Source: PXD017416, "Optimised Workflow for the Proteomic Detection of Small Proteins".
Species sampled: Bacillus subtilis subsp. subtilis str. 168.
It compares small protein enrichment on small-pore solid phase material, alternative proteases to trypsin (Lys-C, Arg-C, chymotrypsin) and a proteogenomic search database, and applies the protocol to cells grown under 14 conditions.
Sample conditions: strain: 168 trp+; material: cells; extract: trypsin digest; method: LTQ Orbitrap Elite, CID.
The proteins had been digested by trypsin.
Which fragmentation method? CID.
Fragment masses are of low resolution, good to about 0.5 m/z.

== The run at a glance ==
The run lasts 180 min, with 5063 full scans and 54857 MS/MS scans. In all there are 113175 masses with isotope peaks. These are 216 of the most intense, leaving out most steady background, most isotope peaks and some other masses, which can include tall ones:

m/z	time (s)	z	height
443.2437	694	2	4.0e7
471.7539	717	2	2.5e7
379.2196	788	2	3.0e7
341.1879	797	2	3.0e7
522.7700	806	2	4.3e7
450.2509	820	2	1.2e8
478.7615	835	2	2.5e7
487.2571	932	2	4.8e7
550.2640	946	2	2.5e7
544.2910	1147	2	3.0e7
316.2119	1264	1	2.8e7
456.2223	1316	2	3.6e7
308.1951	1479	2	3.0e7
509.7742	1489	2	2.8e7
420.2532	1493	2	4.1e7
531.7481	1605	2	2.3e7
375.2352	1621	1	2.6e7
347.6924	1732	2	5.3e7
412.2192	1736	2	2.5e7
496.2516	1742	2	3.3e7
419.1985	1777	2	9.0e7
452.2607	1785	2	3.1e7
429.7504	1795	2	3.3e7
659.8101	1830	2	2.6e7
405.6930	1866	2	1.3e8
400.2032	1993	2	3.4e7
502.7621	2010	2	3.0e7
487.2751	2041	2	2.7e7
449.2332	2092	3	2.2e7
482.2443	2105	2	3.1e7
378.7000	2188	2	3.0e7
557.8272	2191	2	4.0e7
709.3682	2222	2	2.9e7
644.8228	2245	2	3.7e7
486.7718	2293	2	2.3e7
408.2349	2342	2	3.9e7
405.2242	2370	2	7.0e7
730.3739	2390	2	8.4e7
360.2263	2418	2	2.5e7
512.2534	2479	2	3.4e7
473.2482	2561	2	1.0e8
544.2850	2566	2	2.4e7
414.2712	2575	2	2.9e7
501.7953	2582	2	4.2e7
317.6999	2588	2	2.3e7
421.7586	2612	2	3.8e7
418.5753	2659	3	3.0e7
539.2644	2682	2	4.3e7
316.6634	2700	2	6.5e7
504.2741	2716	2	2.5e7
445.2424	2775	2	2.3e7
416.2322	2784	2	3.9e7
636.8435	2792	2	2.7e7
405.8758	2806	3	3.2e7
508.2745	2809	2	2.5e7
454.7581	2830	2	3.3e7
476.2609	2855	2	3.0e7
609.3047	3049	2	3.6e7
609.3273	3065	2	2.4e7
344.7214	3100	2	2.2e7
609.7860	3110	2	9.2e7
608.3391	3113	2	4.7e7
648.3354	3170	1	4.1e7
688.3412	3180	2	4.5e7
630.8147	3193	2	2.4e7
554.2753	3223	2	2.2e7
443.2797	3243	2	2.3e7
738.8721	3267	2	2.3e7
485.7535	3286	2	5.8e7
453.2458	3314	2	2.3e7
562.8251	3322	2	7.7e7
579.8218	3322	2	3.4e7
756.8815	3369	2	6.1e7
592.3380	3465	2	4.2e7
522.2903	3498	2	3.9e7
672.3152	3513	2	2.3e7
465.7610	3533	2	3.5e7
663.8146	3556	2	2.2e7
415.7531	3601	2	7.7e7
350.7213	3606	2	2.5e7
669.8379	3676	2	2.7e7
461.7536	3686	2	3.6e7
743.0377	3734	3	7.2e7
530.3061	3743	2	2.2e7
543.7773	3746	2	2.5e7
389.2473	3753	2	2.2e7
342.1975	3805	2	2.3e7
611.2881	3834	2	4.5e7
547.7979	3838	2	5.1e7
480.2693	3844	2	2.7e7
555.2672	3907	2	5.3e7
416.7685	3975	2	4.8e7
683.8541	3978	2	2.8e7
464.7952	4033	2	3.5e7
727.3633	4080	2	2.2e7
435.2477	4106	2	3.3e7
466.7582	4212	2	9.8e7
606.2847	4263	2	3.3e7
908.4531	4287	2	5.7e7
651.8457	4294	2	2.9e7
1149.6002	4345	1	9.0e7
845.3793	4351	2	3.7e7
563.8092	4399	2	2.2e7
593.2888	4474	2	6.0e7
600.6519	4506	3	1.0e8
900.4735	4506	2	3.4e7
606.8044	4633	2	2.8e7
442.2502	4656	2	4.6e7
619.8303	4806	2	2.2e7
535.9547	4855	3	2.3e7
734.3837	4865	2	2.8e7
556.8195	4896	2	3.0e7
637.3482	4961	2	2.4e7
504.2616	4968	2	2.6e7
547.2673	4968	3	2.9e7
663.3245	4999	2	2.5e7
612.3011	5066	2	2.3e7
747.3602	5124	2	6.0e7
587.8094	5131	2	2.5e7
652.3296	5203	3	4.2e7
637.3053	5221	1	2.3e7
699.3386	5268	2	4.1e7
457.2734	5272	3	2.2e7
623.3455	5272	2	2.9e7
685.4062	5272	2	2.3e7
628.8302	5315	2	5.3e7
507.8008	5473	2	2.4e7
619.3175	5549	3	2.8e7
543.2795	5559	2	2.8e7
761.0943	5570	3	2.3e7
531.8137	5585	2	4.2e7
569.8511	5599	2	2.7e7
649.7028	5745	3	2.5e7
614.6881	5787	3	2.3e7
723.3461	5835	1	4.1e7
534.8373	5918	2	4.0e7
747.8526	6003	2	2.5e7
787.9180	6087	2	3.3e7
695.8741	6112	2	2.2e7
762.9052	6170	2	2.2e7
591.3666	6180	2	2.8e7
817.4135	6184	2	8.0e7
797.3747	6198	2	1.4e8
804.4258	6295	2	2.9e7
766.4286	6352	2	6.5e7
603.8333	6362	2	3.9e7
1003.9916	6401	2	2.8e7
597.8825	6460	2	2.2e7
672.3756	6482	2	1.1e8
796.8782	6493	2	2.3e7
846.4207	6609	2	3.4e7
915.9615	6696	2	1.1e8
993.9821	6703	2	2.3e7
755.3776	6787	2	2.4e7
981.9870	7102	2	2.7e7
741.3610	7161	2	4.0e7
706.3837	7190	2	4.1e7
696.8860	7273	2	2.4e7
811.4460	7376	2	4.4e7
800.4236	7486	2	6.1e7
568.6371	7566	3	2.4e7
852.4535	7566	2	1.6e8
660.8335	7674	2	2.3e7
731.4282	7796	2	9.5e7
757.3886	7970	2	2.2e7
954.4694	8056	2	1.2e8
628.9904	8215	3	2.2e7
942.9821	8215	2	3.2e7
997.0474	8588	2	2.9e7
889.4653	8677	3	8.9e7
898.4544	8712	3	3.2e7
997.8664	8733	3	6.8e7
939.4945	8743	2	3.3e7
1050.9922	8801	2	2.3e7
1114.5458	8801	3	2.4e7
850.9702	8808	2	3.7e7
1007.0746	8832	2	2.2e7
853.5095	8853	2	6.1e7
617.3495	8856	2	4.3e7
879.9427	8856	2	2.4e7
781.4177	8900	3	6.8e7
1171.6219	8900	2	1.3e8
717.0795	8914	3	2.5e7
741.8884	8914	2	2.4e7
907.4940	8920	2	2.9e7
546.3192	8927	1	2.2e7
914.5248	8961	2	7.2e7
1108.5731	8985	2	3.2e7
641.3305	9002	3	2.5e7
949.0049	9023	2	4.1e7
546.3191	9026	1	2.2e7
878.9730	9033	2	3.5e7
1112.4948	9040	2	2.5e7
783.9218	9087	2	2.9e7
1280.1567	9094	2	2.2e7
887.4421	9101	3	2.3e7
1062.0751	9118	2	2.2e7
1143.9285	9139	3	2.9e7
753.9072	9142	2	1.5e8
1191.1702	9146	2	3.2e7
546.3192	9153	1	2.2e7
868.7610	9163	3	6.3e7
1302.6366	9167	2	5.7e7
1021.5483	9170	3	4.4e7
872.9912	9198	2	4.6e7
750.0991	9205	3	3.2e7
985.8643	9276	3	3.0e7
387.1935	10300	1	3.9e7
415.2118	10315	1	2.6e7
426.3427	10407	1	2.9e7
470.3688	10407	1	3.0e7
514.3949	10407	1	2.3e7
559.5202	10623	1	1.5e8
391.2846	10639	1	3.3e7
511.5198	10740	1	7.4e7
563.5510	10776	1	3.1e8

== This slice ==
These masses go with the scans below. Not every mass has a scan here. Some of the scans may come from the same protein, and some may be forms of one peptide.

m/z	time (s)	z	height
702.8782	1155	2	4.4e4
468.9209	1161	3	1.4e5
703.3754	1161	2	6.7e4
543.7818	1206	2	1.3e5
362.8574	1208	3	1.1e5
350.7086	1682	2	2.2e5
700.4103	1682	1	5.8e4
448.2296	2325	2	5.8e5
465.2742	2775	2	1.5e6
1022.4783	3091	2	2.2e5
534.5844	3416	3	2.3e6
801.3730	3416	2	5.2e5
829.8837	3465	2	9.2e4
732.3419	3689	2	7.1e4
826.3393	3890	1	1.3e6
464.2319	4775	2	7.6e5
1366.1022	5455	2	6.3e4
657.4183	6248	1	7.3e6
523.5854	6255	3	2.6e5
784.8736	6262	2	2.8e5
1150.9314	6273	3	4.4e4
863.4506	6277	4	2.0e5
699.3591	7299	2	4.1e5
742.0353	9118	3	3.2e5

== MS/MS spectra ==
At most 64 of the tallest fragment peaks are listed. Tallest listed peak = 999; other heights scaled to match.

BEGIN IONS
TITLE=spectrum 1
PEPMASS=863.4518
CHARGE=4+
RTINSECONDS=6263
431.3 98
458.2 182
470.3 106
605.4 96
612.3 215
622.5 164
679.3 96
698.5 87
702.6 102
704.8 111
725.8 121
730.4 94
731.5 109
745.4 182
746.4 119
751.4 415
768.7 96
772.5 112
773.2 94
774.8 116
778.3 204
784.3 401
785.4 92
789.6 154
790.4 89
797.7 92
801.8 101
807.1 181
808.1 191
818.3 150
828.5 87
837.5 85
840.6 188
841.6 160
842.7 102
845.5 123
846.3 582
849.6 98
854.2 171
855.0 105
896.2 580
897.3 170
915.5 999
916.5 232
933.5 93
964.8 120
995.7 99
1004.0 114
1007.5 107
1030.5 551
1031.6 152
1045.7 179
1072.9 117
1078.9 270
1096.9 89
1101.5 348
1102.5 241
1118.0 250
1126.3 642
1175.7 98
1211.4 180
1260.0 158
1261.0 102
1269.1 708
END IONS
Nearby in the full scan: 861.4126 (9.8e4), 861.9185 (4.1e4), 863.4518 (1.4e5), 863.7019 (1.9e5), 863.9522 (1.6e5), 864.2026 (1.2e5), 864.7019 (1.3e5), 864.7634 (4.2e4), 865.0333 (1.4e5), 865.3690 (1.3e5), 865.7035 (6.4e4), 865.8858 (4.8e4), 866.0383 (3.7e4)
Candidates:
  QLHLLTSKPILYVANVSEDEVADPSGNENVAK (prob. 99%)
Matched peaks:
431.3	y4
731.5	y7
818.3	y8
915.5	y9
1030.5	y10
1101.5	y11
605.4	b5
789.6	b14 2+
896.2	b16 2+
1004.0	b18 2+
1126.3	b20 2+
751.4	b20 3+
1175.7	b21 2+
784.3	b21 3+
1211.4	b22 2+
1269.1	b23 2+
846.3	b23 3+ or b15 2+
916.5	y9 isotope
1031.6	y10 isotope
1102.5	y11 isotope

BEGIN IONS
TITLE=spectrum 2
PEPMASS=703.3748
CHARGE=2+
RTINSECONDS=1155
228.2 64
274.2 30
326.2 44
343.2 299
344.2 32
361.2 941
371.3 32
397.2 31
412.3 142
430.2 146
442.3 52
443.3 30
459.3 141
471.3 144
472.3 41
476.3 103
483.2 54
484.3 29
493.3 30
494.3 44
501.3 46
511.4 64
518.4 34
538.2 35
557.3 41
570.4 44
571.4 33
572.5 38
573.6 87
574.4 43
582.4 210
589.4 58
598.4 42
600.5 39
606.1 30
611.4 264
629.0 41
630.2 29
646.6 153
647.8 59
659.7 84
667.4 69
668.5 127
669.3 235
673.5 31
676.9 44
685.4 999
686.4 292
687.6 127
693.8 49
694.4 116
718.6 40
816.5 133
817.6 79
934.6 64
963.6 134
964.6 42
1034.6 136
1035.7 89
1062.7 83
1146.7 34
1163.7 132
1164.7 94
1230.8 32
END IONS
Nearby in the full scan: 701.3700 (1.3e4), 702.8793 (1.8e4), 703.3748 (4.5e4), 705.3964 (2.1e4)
Candidates:
  LKEAFESEKPAR picked at isotope +1 (prob. 90%)
Matched peaks:
471.3	y4
600.5	y5
816.5	y7
963.6	y8
1034.6	y9
1163.7	y10
646.6	y11 2+
371.3	b3
442.3	b4
589.4	b5
718.6	b6
934.6	b8
1062.7	b9
1230.8	b11
228.2	y2-H2O
669.3	y6-H2O
1146.7	y10-NH3
573.6	y10-H2O 2+
572.5	b5-NH3
343.2	y3 or a3
582.4	y5-H2O or y10 2+
472.3	y4 isotope
817.6	y7 isotope
964.6	y8 isotope
1035.7	y9 isotope
1164.7	y10 isotope

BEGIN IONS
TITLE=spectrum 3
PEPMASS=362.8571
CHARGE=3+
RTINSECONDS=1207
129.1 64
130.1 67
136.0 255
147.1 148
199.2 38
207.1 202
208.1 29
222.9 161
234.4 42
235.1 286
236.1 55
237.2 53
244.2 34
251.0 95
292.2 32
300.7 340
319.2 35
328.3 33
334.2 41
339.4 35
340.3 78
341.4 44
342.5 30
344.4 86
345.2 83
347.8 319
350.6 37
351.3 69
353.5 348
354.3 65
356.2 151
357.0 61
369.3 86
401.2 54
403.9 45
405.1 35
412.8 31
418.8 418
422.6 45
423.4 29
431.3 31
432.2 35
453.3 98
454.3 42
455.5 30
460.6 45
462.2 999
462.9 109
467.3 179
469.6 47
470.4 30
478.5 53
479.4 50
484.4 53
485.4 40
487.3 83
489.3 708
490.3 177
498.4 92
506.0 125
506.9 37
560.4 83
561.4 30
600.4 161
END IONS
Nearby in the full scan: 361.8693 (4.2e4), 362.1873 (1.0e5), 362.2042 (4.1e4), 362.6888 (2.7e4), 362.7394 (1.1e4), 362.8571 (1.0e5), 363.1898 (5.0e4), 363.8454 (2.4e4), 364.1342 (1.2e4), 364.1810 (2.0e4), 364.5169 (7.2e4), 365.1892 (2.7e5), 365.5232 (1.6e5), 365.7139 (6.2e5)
Candidates:
  YSVHPEQVK (prob. 99%)
Matched peaks:
147.1	y1
600.4	y5
300.7	y5 2+
369.3	y6 2+
418.8	y7 2+
462.2	y8 2+
251.0	b2
487.3	b4
356.2	y3-H2O
235.1	b4-H2O 2+
136.0	immonium Y

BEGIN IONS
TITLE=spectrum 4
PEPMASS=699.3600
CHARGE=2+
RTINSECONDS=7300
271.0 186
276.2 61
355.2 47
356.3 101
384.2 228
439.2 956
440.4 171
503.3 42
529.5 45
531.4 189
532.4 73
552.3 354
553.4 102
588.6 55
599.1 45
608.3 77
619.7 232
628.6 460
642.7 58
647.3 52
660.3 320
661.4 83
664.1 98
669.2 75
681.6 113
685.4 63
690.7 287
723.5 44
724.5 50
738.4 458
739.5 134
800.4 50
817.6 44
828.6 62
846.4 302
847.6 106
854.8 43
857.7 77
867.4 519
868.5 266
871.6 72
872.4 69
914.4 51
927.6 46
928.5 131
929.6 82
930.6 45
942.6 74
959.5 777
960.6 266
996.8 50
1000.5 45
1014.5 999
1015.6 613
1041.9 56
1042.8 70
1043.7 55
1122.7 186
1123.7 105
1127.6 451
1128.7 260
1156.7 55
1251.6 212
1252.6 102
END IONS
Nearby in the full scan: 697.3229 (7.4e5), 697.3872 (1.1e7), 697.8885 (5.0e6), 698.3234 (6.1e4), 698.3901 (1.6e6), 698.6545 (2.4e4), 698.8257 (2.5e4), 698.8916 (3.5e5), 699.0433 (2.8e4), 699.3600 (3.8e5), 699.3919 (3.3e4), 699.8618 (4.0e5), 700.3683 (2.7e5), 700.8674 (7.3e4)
Candidates:
  AAQIFEWLYEK (prob. 99%)
Matched peaks:
276.2	y2
439.2	y3
552.3	y4
738.4	y5
867.4	y6
1014.5	y7
1127.6	y8
628.6	y9 2+
664.1	y10 2+
384.2	b4
531.4	b5
660.3	b6
846.4	b7
959.5	b8
1122.7	b9
1251.6	b10
942.6	b8-NH3
356.3	a4
503.3	a5
690.7	parent-H2O 2+
440.4	y3 isotope
532.4	b5 isotope
553.4	y4 isotope
661.4	b6 isotope
739.5	y5 isotope
847.6	b7 isotope
868.5	y6 isotope
960.6	b8 isotope
1015.6	y7 isotope
1123.7	b9 isotope
1128.7	y8 isotope
1252.6	b10 isotope

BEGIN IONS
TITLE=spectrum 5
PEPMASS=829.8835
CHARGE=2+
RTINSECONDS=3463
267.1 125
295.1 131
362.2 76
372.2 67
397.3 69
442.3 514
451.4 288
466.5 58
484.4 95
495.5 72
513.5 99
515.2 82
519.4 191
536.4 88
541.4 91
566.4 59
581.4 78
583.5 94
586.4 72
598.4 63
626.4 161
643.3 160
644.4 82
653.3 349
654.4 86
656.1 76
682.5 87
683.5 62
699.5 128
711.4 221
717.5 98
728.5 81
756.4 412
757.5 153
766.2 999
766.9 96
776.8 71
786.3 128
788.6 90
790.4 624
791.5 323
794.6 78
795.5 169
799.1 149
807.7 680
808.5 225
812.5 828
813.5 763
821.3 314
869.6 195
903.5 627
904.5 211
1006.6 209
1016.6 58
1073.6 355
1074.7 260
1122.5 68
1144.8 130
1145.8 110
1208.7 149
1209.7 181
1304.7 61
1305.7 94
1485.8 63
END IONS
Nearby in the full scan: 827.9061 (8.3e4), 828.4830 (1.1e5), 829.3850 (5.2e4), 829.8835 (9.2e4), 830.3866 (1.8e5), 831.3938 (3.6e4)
Candidates:
  [Carbamidomethyl]-APEC[Carbamidomethyl]AGIIHSDFER (prob. 70%)
  another sequence or form (prob. 30%)
Matched peaks:
451.4	y3
566.4	y4
653.3	y5
790.4	y6
903.5	y7
1016.6	y8
1073.6	y9
1304.7	y11
717.5	y12 2+
766.2	y13 2+
515.2	b4
586.4	b5
643.3	b6
756.4	b7
869.6	b8
1006.6	b9
1208.7	b11
821.3	parent-H2O 2+
644.4	b6 isotope
654.4	y5 isotope
757.5	b7 isotope
791.5	y6 isotope
904.5	y7 isotope
1074.7	y9 isotope

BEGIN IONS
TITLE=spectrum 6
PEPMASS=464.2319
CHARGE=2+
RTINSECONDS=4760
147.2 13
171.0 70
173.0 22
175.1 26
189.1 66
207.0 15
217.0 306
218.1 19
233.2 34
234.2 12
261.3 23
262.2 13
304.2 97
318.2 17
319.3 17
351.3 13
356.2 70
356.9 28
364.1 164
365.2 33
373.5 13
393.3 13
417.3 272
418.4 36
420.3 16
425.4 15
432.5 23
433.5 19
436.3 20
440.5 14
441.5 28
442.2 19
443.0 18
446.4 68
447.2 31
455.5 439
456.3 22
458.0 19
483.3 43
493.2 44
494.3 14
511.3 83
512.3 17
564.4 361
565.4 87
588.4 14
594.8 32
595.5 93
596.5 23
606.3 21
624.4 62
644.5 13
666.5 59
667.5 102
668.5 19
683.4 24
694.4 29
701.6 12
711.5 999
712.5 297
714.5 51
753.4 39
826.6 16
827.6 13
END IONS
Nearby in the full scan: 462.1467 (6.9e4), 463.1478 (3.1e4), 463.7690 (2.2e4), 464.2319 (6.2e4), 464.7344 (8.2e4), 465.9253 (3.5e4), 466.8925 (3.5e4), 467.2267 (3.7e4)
Candidates:
  TDFFLER (prob. 99%)
Matched peaks:
175.1	y1
304.2	y2
417.3	y3
564.4	y4
711.5	y5
217.0	b2
364.1	b3
511.3	b4
624.4	b5
753.4	b6
694.4	y5-NH3
493.2	b4-H2O
606.3	b5-H2O
189.1	a2
483.3	a4
455.5	parent-H2O 2+
365.2	b3 isotope
418.4	y3 isotope
494.3	b4-H2O isotope
512.3	b4 isotope
565.4	y4 isotope
712.5	y5 isotope

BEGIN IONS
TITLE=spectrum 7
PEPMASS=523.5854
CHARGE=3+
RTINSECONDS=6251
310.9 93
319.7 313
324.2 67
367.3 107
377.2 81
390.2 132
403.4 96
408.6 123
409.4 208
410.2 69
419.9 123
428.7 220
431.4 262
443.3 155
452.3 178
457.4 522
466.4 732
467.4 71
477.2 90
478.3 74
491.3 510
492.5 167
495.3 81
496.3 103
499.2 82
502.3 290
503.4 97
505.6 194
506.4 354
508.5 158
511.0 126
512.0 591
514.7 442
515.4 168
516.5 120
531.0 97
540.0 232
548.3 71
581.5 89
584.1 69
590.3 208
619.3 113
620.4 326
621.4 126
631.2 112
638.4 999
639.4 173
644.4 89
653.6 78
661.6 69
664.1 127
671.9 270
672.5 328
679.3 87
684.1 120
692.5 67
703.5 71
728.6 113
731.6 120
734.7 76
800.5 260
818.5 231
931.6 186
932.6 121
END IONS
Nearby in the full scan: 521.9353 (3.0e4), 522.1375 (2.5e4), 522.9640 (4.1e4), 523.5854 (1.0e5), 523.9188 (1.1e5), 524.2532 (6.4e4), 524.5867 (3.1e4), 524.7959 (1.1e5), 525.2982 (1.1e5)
Candidates:
  SHFLMDSLFTENK (prob. 99%)
Matched peaks:
390.2	y3
491.3	y4
638.4	y5
319.7	y5 2+
419.9	y7 2+
477.2	y8 2+
731.6	b6
818.5	b7
931.6	b8
466.4	b8 2+
540.0	b9 2+
457.4	b8-H2O 2+ or a4
590.3	b10 2+ or y10-H2O 2+
639.4	y5 isotope
932.6	b8 isotope

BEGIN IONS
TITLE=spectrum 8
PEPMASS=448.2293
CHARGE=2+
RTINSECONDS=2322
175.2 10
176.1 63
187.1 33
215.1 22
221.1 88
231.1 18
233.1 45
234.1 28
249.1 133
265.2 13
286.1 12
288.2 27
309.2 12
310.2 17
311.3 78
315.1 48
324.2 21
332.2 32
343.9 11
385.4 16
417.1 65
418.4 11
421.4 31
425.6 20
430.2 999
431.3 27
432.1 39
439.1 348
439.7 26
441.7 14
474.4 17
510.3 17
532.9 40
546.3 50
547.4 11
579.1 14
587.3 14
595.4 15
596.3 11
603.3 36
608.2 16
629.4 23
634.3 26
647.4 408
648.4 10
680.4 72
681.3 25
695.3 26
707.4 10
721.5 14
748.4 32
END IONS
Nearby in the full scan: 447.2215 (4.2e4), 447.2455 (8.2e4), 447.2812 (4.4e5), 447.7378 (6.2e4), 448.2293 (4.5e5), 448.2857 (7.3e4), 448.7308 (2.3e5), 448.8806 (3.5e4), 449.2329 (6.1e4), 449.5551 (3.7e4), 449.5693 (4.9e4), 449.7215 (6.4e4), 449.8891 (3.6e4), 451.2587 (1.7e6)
Candidates:
  FTTEELR (prob. 99%)
Matched peaks:
288.2	y2
417.1	y3
546.3	y4
647.4	y5
324.2	y5 2+
748.4	y6
249.1	b2
629.4	y5-H2O
332.2	b3-H2O
221.1	a2
439.1	parent-H2O 2+
547.4	y4 isotope
648.4	y5 isotope

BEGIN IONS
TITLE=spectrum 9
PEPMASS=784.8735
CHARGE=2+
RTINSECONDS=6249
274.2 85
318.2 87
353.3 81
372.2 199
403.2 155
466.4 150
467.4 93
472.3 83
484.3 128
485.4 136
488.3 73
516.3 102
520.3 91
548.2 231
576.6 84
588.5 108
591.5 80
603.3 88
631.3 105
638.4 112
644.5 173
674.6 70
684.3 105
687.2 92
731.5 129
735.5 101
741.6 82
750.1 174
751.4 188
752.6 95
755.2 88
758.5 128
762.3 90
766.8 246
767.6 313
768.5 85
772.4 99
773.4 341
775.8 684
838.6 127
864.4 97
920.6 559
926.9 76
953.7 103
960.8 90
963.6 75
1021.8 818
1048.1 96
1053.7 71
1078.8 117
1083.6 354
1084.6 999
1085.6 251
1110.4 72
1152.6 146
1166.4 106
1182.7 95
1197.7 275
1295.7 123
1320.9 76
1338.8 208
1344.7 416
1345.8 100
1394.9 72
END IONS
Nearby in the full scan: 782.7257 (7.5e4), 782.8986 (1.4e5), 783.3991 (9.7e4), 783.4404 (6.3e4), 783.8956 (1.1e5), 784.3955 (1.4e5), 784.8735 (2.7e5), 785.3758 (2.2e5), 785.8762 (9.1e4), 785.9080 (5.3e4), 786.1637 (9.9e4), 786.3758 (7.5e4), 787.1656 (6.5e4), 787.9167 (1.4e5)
Same neutral mass as scan 7, at another charge and at about the same time. Recurring here: scan 7's b6, b8 2+ and y5.
Candidates:
  SHFLMDSLFTENK (prob. 99%)
Matched peaks:
638.4	y5
751.4	y6
838.6	y7
953.7	y8
1084.6	y9
1197.7	y10
1344.7	y11
741.6	y12 2+
372.2	b3
485.4	b4
731.5	b6
466.4	b8 2+
1394.9	a12
775.8	parent-H2O 2+
752.6	y6 isotope
1085.6	y9 isotope
1345.8	y11 isotope

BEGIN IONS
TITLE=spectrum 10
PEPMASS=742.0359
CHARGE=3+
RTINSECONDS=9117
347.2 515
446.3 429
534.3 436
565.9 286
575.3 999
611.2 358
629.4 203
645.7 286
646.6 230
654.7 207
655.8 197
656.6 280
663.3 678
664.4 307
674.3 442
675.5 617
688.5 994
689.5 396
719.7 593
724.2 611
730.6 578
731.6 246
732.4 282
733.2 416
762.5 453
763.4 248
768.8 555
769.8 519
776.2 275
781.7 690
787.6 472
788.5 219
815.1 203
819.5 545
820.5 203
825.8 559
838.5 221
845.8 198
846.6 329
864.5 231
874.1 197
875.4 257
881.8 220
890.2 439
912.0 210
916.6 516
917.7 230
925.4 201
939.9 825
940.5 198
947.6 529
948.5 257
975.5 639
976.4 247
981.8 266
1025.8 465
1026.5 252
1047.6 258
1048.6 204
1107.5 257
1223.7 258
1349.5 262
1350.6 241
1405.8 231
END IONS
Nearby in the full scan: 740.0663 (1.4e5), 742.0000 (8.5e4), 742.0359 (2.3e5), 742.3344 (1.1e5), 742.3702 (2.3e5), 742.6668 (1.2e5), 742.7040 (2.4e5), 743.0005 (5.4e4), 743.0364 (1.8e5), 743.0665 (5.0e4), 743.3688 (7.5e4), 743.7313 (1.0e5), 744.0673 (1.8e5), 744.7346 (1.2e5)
Candidates:
  MLSQTLLEMTEQMIEVAEK (prob. 99%)
Matched peaks:
347.2	y3
446.3	y4
575.3	y5
688.5	y6
819.5	y7
947.6	y8
654.7	y11 2+
719.7	y12 2+
776.2	y13 2+
674.3	b6
787.6	b7
916.6	b8
1047.6	b9
1405.8	b12
768.8	b13 2+
825.8	b14 2+
890.2	b15 2+
939.9	b16 2+
874.1	y15-H2O 2+
565.9	b10-H2O 2+
689.5	y6 isotope
788.5	b7 isotope
820.5	y7 isotope
917.7	b8 isotope
948.5	y8 isotope
1048.6	b9 isotope

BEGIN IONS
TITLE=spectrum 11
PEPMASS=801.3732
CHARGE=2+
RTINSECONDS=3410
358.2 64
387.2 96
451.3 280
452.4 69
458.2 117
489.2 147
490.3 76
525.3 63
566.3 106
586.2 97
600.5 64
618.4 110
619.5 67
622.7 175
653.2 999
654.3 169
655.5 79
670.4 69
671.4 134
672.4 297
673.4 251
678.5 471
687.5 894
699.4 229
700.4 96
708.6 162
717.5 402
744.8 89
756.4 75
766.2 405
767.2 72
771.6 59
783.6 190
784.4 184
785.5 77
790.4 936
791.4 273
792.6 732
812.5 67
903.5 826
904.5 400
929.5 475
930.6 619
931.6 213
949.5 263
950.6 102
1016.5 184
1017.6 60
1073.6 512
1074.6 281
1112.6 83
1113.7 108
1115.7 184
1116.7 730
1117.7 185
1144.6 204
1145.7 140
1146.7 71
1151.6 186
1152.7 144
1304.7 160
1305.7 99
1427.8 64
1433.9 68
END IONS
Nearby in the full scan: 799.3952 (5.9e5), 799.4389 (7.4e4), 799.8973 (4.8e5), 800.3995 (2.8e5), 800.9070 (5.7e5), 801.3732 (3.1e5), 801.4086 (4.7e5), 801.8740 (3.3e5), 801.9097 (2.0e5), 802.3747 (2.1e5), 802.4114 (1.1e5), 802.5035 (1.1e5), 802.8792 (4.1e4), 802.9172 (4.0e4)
Candidates:
  APEC[Carbamidomethyl]AGIIHSDFER (prob. 99%)
Matched peaks:
451.3	y3
566.3	y4
790.4	y6
903.5	y7
1016.5	y8
1073.6	y9
1144.6	y10
1304.7	y11
1433.9	y12
717.5	y12 2+
766.2	y13 2+
458.2	b4
586.2	b6
699.4	b7
812.5	b8
949.5	b9
1151.6	b11
1427.8	b13
671.4	a7
653.2	y11 2+ or y5
792.6	parent-H2O 2+
700.4	b7 isotope
791.4	y6 isotope
904.5	y7 isotope
950.6	b9 isotope
1017.6	y8 isotope
1074.6	y9 isotope
1145.7	y10 isotope
1152.7	b11 isotope
1305.7	y11 isotope

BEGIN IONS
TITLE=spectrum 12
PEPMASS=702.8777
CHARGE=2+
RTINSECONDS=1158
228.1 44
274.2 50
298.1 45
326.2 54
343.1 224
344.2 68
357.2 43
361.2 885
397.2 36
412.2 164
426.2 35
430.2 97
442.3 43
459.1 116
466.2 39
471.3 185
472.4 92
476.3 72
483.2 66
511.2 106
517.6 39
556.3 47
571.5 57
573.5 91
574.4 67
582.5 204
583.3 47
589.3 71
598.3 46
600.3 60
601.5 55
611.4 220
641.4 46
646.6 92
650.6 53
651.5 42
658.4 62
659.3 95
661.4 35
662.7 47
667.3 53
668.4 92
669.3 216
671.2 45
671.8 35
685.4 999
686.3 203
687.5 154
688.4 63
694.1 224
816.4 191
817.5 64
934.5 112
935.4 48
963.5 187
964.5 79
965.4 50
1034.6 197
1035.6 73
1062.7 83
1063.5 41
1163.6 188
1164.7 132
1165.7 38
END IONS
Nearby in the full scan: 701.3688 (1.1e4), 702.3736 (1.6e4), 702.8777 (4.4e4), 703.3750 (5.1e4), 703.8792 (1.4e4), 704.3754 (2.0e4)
Candidates:
  LKEAFESEKPAR (prob. 99%)
Matched peaks:
471.3	y4
600.3	y5
687.5	y6
816.4	y7
963.5	y8
1034.6	y9
1163.6	y10
582.5	y10 2+
646.6	y11 2+
442.3	b4
589.3	b5
934.5	b8
1062.7	b9
228.1	y2-H2O
326.2	y3-NH3
669.3	y6-H2O
573.5	y10-H2O 2+
343.1	y3 or a3
694.1	parent-H2O 2+
688.4	y6 isotope
817.5	y7 isotope
935.4	b8 isotope
964.5	y8 isotope
1035.6	y9 isotope
1063.5	b9 isotope
1164.7	y10 isotope

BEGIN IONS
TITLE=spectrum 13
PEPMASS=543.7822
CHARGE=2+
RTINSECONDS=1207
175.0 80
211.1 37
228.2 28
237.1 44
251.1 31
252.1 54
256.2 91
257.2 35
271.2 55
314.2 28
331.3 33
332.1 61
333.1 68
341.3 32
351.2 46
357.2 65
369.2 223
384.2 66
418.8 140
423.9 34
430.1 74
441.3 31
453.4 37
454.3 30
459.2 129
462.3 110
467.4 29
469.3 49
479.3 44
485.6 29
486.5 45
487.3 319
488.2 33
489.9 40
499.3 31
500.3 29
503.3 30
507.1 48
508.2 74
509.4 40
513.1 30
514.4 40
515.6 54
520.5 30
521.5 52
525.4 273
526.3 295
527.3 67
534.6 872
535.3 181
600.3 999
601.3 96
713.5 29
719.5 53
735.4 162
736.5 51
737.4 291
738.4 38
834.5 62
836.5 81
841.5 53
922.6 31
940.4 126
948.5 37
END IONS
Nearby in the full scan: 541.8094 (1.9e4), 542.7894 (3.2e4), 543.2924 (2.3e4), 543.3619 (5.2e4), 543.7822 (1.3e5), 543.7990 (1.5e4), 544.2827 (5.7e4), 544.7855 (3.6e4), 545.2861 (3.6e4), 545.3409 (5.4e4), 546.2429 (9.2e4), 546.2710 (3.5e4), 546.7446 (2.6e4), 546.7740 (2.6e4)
The same neutral mass as scan 3, at another charge and at about the same time. Shared peaks include that scan's b2, b4, y5, y6 2+, y7 2+ and y8 2+.
Candidates:
  YSVHPEQVK (prob. 99%)
Matched peaks:
503.3	y4
252.1	y4 2+
600.3	y5
737.4	y6
369.2	y6 2+
836.5	y7
418.8	y7 2+
462.3	y8 2+
251.1	b2
487.3	b4
713.5	b6
841.5	b7
940.4	b8
228.2	y2-H2O
332.1	b3-H2O
469.3	b4-H2O
459.2	a4
534.6	parent-H2O 2+
488.2	b4 isotope
601.3	y5 isotope
738.4	y6 isotope

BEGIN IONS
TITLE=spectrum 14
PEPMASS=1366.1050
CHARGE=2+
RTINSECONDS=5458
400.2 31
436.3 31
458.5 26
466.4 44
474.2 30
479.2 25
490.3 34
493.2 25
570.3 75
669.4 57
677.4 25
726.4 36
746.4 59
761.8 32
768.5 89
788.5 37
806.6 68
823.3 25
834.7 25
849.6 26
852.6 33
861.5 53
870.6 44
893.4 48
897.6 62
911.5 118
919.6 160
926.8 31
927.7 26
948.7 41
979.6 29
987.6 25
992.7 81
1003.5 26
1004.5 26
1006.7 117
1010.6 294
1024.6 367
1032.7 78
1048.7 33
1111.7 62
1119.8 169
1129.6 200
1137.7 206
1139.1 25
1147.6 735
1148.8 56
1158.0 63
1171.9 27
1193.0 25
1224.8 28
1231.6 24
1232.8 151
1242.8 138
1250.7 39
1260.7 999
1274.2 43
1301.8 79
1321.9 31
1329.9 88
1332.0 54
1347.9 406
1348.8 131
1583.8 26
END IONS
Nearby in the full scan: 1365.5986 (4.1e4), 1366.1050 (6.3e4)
Candidates: unidentified

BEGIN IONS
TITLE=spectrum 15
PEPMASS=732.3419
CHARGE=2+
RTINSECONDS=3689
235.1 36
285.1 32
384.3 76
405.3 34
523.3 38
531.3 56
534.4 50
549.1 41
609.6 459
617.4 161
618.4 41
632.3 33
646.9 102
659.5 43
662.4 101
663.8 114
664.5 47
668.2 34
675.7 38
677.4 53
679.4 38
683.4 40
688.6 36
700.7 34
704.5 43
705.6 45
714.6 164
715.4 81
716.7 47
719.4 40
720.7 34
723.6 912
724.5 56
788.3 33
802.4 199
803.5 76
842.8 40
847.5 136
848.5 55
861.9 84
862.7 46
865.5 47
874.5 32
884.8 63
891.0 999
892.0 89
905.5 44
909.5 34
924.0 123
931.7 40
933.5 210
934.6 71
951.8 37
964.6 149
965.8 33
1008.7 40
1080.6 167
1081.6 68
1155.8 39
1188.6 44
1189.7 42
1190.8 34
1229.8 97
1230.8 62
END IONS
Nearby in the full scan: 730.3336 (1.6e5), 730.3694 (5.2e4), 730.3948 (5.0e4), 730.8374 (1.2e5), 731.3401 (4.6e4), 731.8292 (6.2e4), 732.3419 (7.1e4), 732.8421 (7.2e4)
Candidates:
  VFHFMGQPDETR (prob. 99%)
Matched peaks:
405.3	y3
617.4	y5
802.4	y7
933.5	y8
1080.6	y9
609.6	y10 2+
384.3	b3
531.3	b4
662.4	b5
719.4	b6
847.5	b7
1188.6	b10
723.6	parent-H2O 2+
618.4	y5 isotope
803.5	y7 isotope
848.5	b7 isotope
934.6	y8 isotope
1081.6	y9 isotope

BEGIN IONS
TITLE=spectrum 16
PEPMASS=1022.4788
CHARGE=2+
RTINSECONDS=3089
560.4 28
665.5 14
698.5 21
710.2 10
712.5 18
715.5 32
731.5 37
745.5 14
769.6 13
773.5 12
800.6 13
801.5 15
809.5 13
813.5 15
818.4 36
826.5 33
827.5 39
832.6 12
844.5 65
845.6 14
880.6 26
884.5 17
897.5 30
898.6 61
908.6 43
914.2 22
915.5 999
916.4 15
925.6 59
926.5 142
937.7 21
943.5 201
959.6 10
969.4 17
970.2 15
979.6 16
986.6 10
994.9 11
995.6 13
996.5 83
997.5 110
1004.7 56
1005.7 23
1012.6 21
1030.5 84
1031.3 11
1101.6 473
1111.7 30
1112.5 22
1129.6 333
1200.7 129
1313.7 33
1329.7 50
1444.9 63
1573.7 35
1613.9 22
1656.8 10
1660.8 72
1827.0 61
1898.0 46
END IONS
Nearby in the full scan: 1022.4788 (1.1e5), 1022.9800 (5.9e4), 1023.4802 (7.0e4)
Compared with scan 1, this peptide measures about 1406.84 Da lighter. The peaks in common include scan 1's y7, y8, y9, y10 and y11.
Candidates:
  VANVSEDEVADPSGNENVAK (prob. 99%)
Matched peaks:
560.4	y5
731.5	y7
818.4	y8
915.5	y9
1030.5	y10
1101.6	y11
1200.7	y12
1329.7	y13
1444.9	y14
1573.7	y15
1660.8	y16
880.6	y17 2+
937.7	y18 2+
715.5	b7
844.5	b8
943.5	b9
1129.6	b11
1313.7	b13
1613.9	b16
1827.0	b18
1898.0	b19
897.5	y9-H2O
898.6	y9-NH3
1012.6	y10-H2O
698.5	b7-NH3
826.5	b8-H2O
827.5	b8-NH3
925.6	b9-H2O
926.5	b9-NH3
996.5	b10-H2O
997.5	b10-NH3
1111.7	b11-H2O
845.6	b8 isotope
916.4	y9 isotope

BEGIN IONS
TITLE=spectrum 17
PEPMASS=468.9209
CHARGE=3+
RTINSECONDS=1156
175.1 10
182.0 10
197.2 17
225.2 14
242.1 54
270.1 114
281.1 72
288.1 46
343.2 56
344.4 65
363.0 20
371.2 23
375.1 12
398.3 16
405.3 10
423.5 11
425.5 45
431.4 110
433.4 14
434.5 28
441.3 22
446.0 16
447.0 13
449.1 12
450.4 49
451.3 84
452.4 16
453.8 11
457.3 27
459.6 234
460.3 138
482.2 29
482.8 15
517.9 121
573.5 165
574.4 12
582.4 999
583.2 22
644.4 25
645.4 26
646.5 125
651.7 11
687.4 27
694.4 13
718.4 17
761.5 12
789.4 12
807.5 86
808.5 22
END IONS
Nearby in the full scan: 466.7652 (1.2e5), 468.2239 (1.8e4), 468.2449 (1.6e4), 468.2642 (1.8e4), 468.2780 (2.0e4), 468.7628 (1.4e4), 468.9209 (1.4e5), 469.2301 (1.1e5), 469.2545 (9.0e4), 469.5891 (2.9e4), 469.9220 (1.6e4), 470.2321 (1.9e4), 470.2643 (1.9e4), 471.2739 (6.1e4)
The same neutral mass as scan 12, at another charge and at about the same time. The peaks in common include scan 12's y6, y10 2+ and y11 2+.
Candidates:
  LKEAFESEKPAR (prob. 99%)
Matched peaks:
687.4	y6
344.4	y6 2+
482.2	y8 2+
517.9	y9 2+
582.4	y10 2+
646.5	y11 2+
431.4	y11 3+
242.1	b2
371.2	b3
573.5	y10-H2O 2+

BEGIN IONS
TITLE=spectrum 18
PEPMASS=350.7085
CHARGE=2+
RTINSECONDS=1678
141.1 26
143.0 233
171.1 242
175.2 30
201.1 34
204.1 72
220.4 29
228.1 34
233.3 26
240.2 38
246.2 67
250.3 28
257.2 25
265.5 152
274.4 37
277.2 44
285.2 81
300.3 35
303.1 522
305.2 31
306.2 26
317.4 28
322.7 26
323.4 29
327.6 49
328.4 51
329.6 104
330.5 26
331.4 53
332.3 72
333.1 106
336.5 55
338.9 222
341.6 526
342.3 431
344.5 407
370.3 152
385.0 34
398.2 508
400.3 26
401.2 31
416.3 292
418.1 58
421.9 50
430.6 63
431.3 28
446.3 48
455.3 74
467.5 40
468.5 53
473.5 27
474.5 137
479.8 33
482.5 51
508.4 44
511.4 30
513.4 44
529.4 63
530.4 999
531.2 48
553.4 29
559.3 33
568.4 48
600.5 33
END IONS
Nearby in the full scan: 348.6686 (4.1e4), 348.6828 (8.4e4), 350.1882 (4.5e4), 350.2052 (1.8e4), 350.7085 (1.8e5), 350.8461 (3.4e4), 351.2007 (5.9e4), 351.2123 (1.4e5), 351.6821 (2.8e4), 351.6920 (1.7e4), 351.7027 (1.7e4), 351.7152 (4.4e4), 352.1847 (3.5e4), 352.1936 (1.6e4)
Candidates:
  GLNIGAR (prob. 99%)
Matched peaks:
175.2	y1
246.2	y2
303.1	y3
416.3	y4
530.4	y5
265.5	y5 2+
171.1	b2
285.2	b3
398.2	b4
455.3	b5
228.1	y2-H2O
508.4	b6-H2O
143.0	a2
257.2	a3
370.3	a4
341.6	parent-H2O 2+
531.2	y5 isotope

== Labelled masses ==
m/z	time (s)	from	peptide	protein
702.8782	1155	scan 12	LKEAFESEKPAR	ychF
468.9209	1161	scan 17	LKEAFESEKPAR	ychF
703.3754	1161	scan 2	LKEAFESEKPAR picked at isotope +1	ychF
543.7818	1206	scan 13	YSVHPEQVK	kduI
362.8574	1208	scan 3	YSVHPEQVK	kduI
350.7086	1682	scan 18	GLNIGAR	rlmN
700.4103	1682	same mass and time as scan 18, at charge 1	GLNIGAR	rlmN
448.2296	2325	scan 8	FTTEELR	kduI
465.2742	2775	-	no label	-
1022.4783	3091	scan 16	VANVSEDEVADPSGNENVAK	ychF
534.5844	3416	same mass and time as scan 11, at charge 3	APEC[Carbamidomethyl]AGIIHSDFER	ychF
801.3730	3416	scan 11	APEC[Carbamidomethyl]AGIIHSDFER	ychF
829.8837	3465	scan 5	[Carbamidomethyl]-APEC[Carbamidomethyl]AGIIHSDFER (uncertain)	ychF, if the peptide is right
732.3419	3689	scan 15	VFHFMGQPDETR	kduI
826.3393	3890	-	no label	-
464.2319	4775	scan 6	TDFFLER	kduI
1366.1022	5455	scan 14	no label	-
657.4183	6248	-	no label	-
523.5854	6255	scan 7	SHFLMDSLFTENK	kduI
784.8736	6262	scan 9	SHFLMDSLFTENK	kduI
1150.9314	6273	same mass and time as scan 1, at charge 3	QLHLLTSKPILYVANVSEDEVADPSGNENVAK	ychF
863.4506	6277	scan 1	QLHLLTSKPILYVANVSEDEVADPSGNENVAK	ychF
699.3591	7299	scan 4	AAQIFEWLYEK	rlmN
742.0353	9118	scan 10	MLSQTLLEMTEQMIEVAEK	yppE

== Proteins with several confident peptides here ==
- Scans 1, 2, 11, 12, 16 and 17: 4 peptides of Ribosome-binding ATPase YchF (ychF, P37518). These scans cover residues 168-179, 193-224 and 304-317 of its 366 residues. Scan 5 may belong here too.
- Scans 3, 6, 7, 8, 9, 13 and 15: 5 peptides of 4-deoxy-L-threo-5-hexosulose-uronate ketol-isomerase (kduI, P50843). These scans cover residues 5-13, 15-34, 67-73 and 213-224 of its 275 residues.
- Scans 4 and 18: 2 peptides of Probable dual-specificity RNA methyltransferase RlmN (rlmN, O34617). These scans cover residues 42-52 and 197-203 of its 363 residues.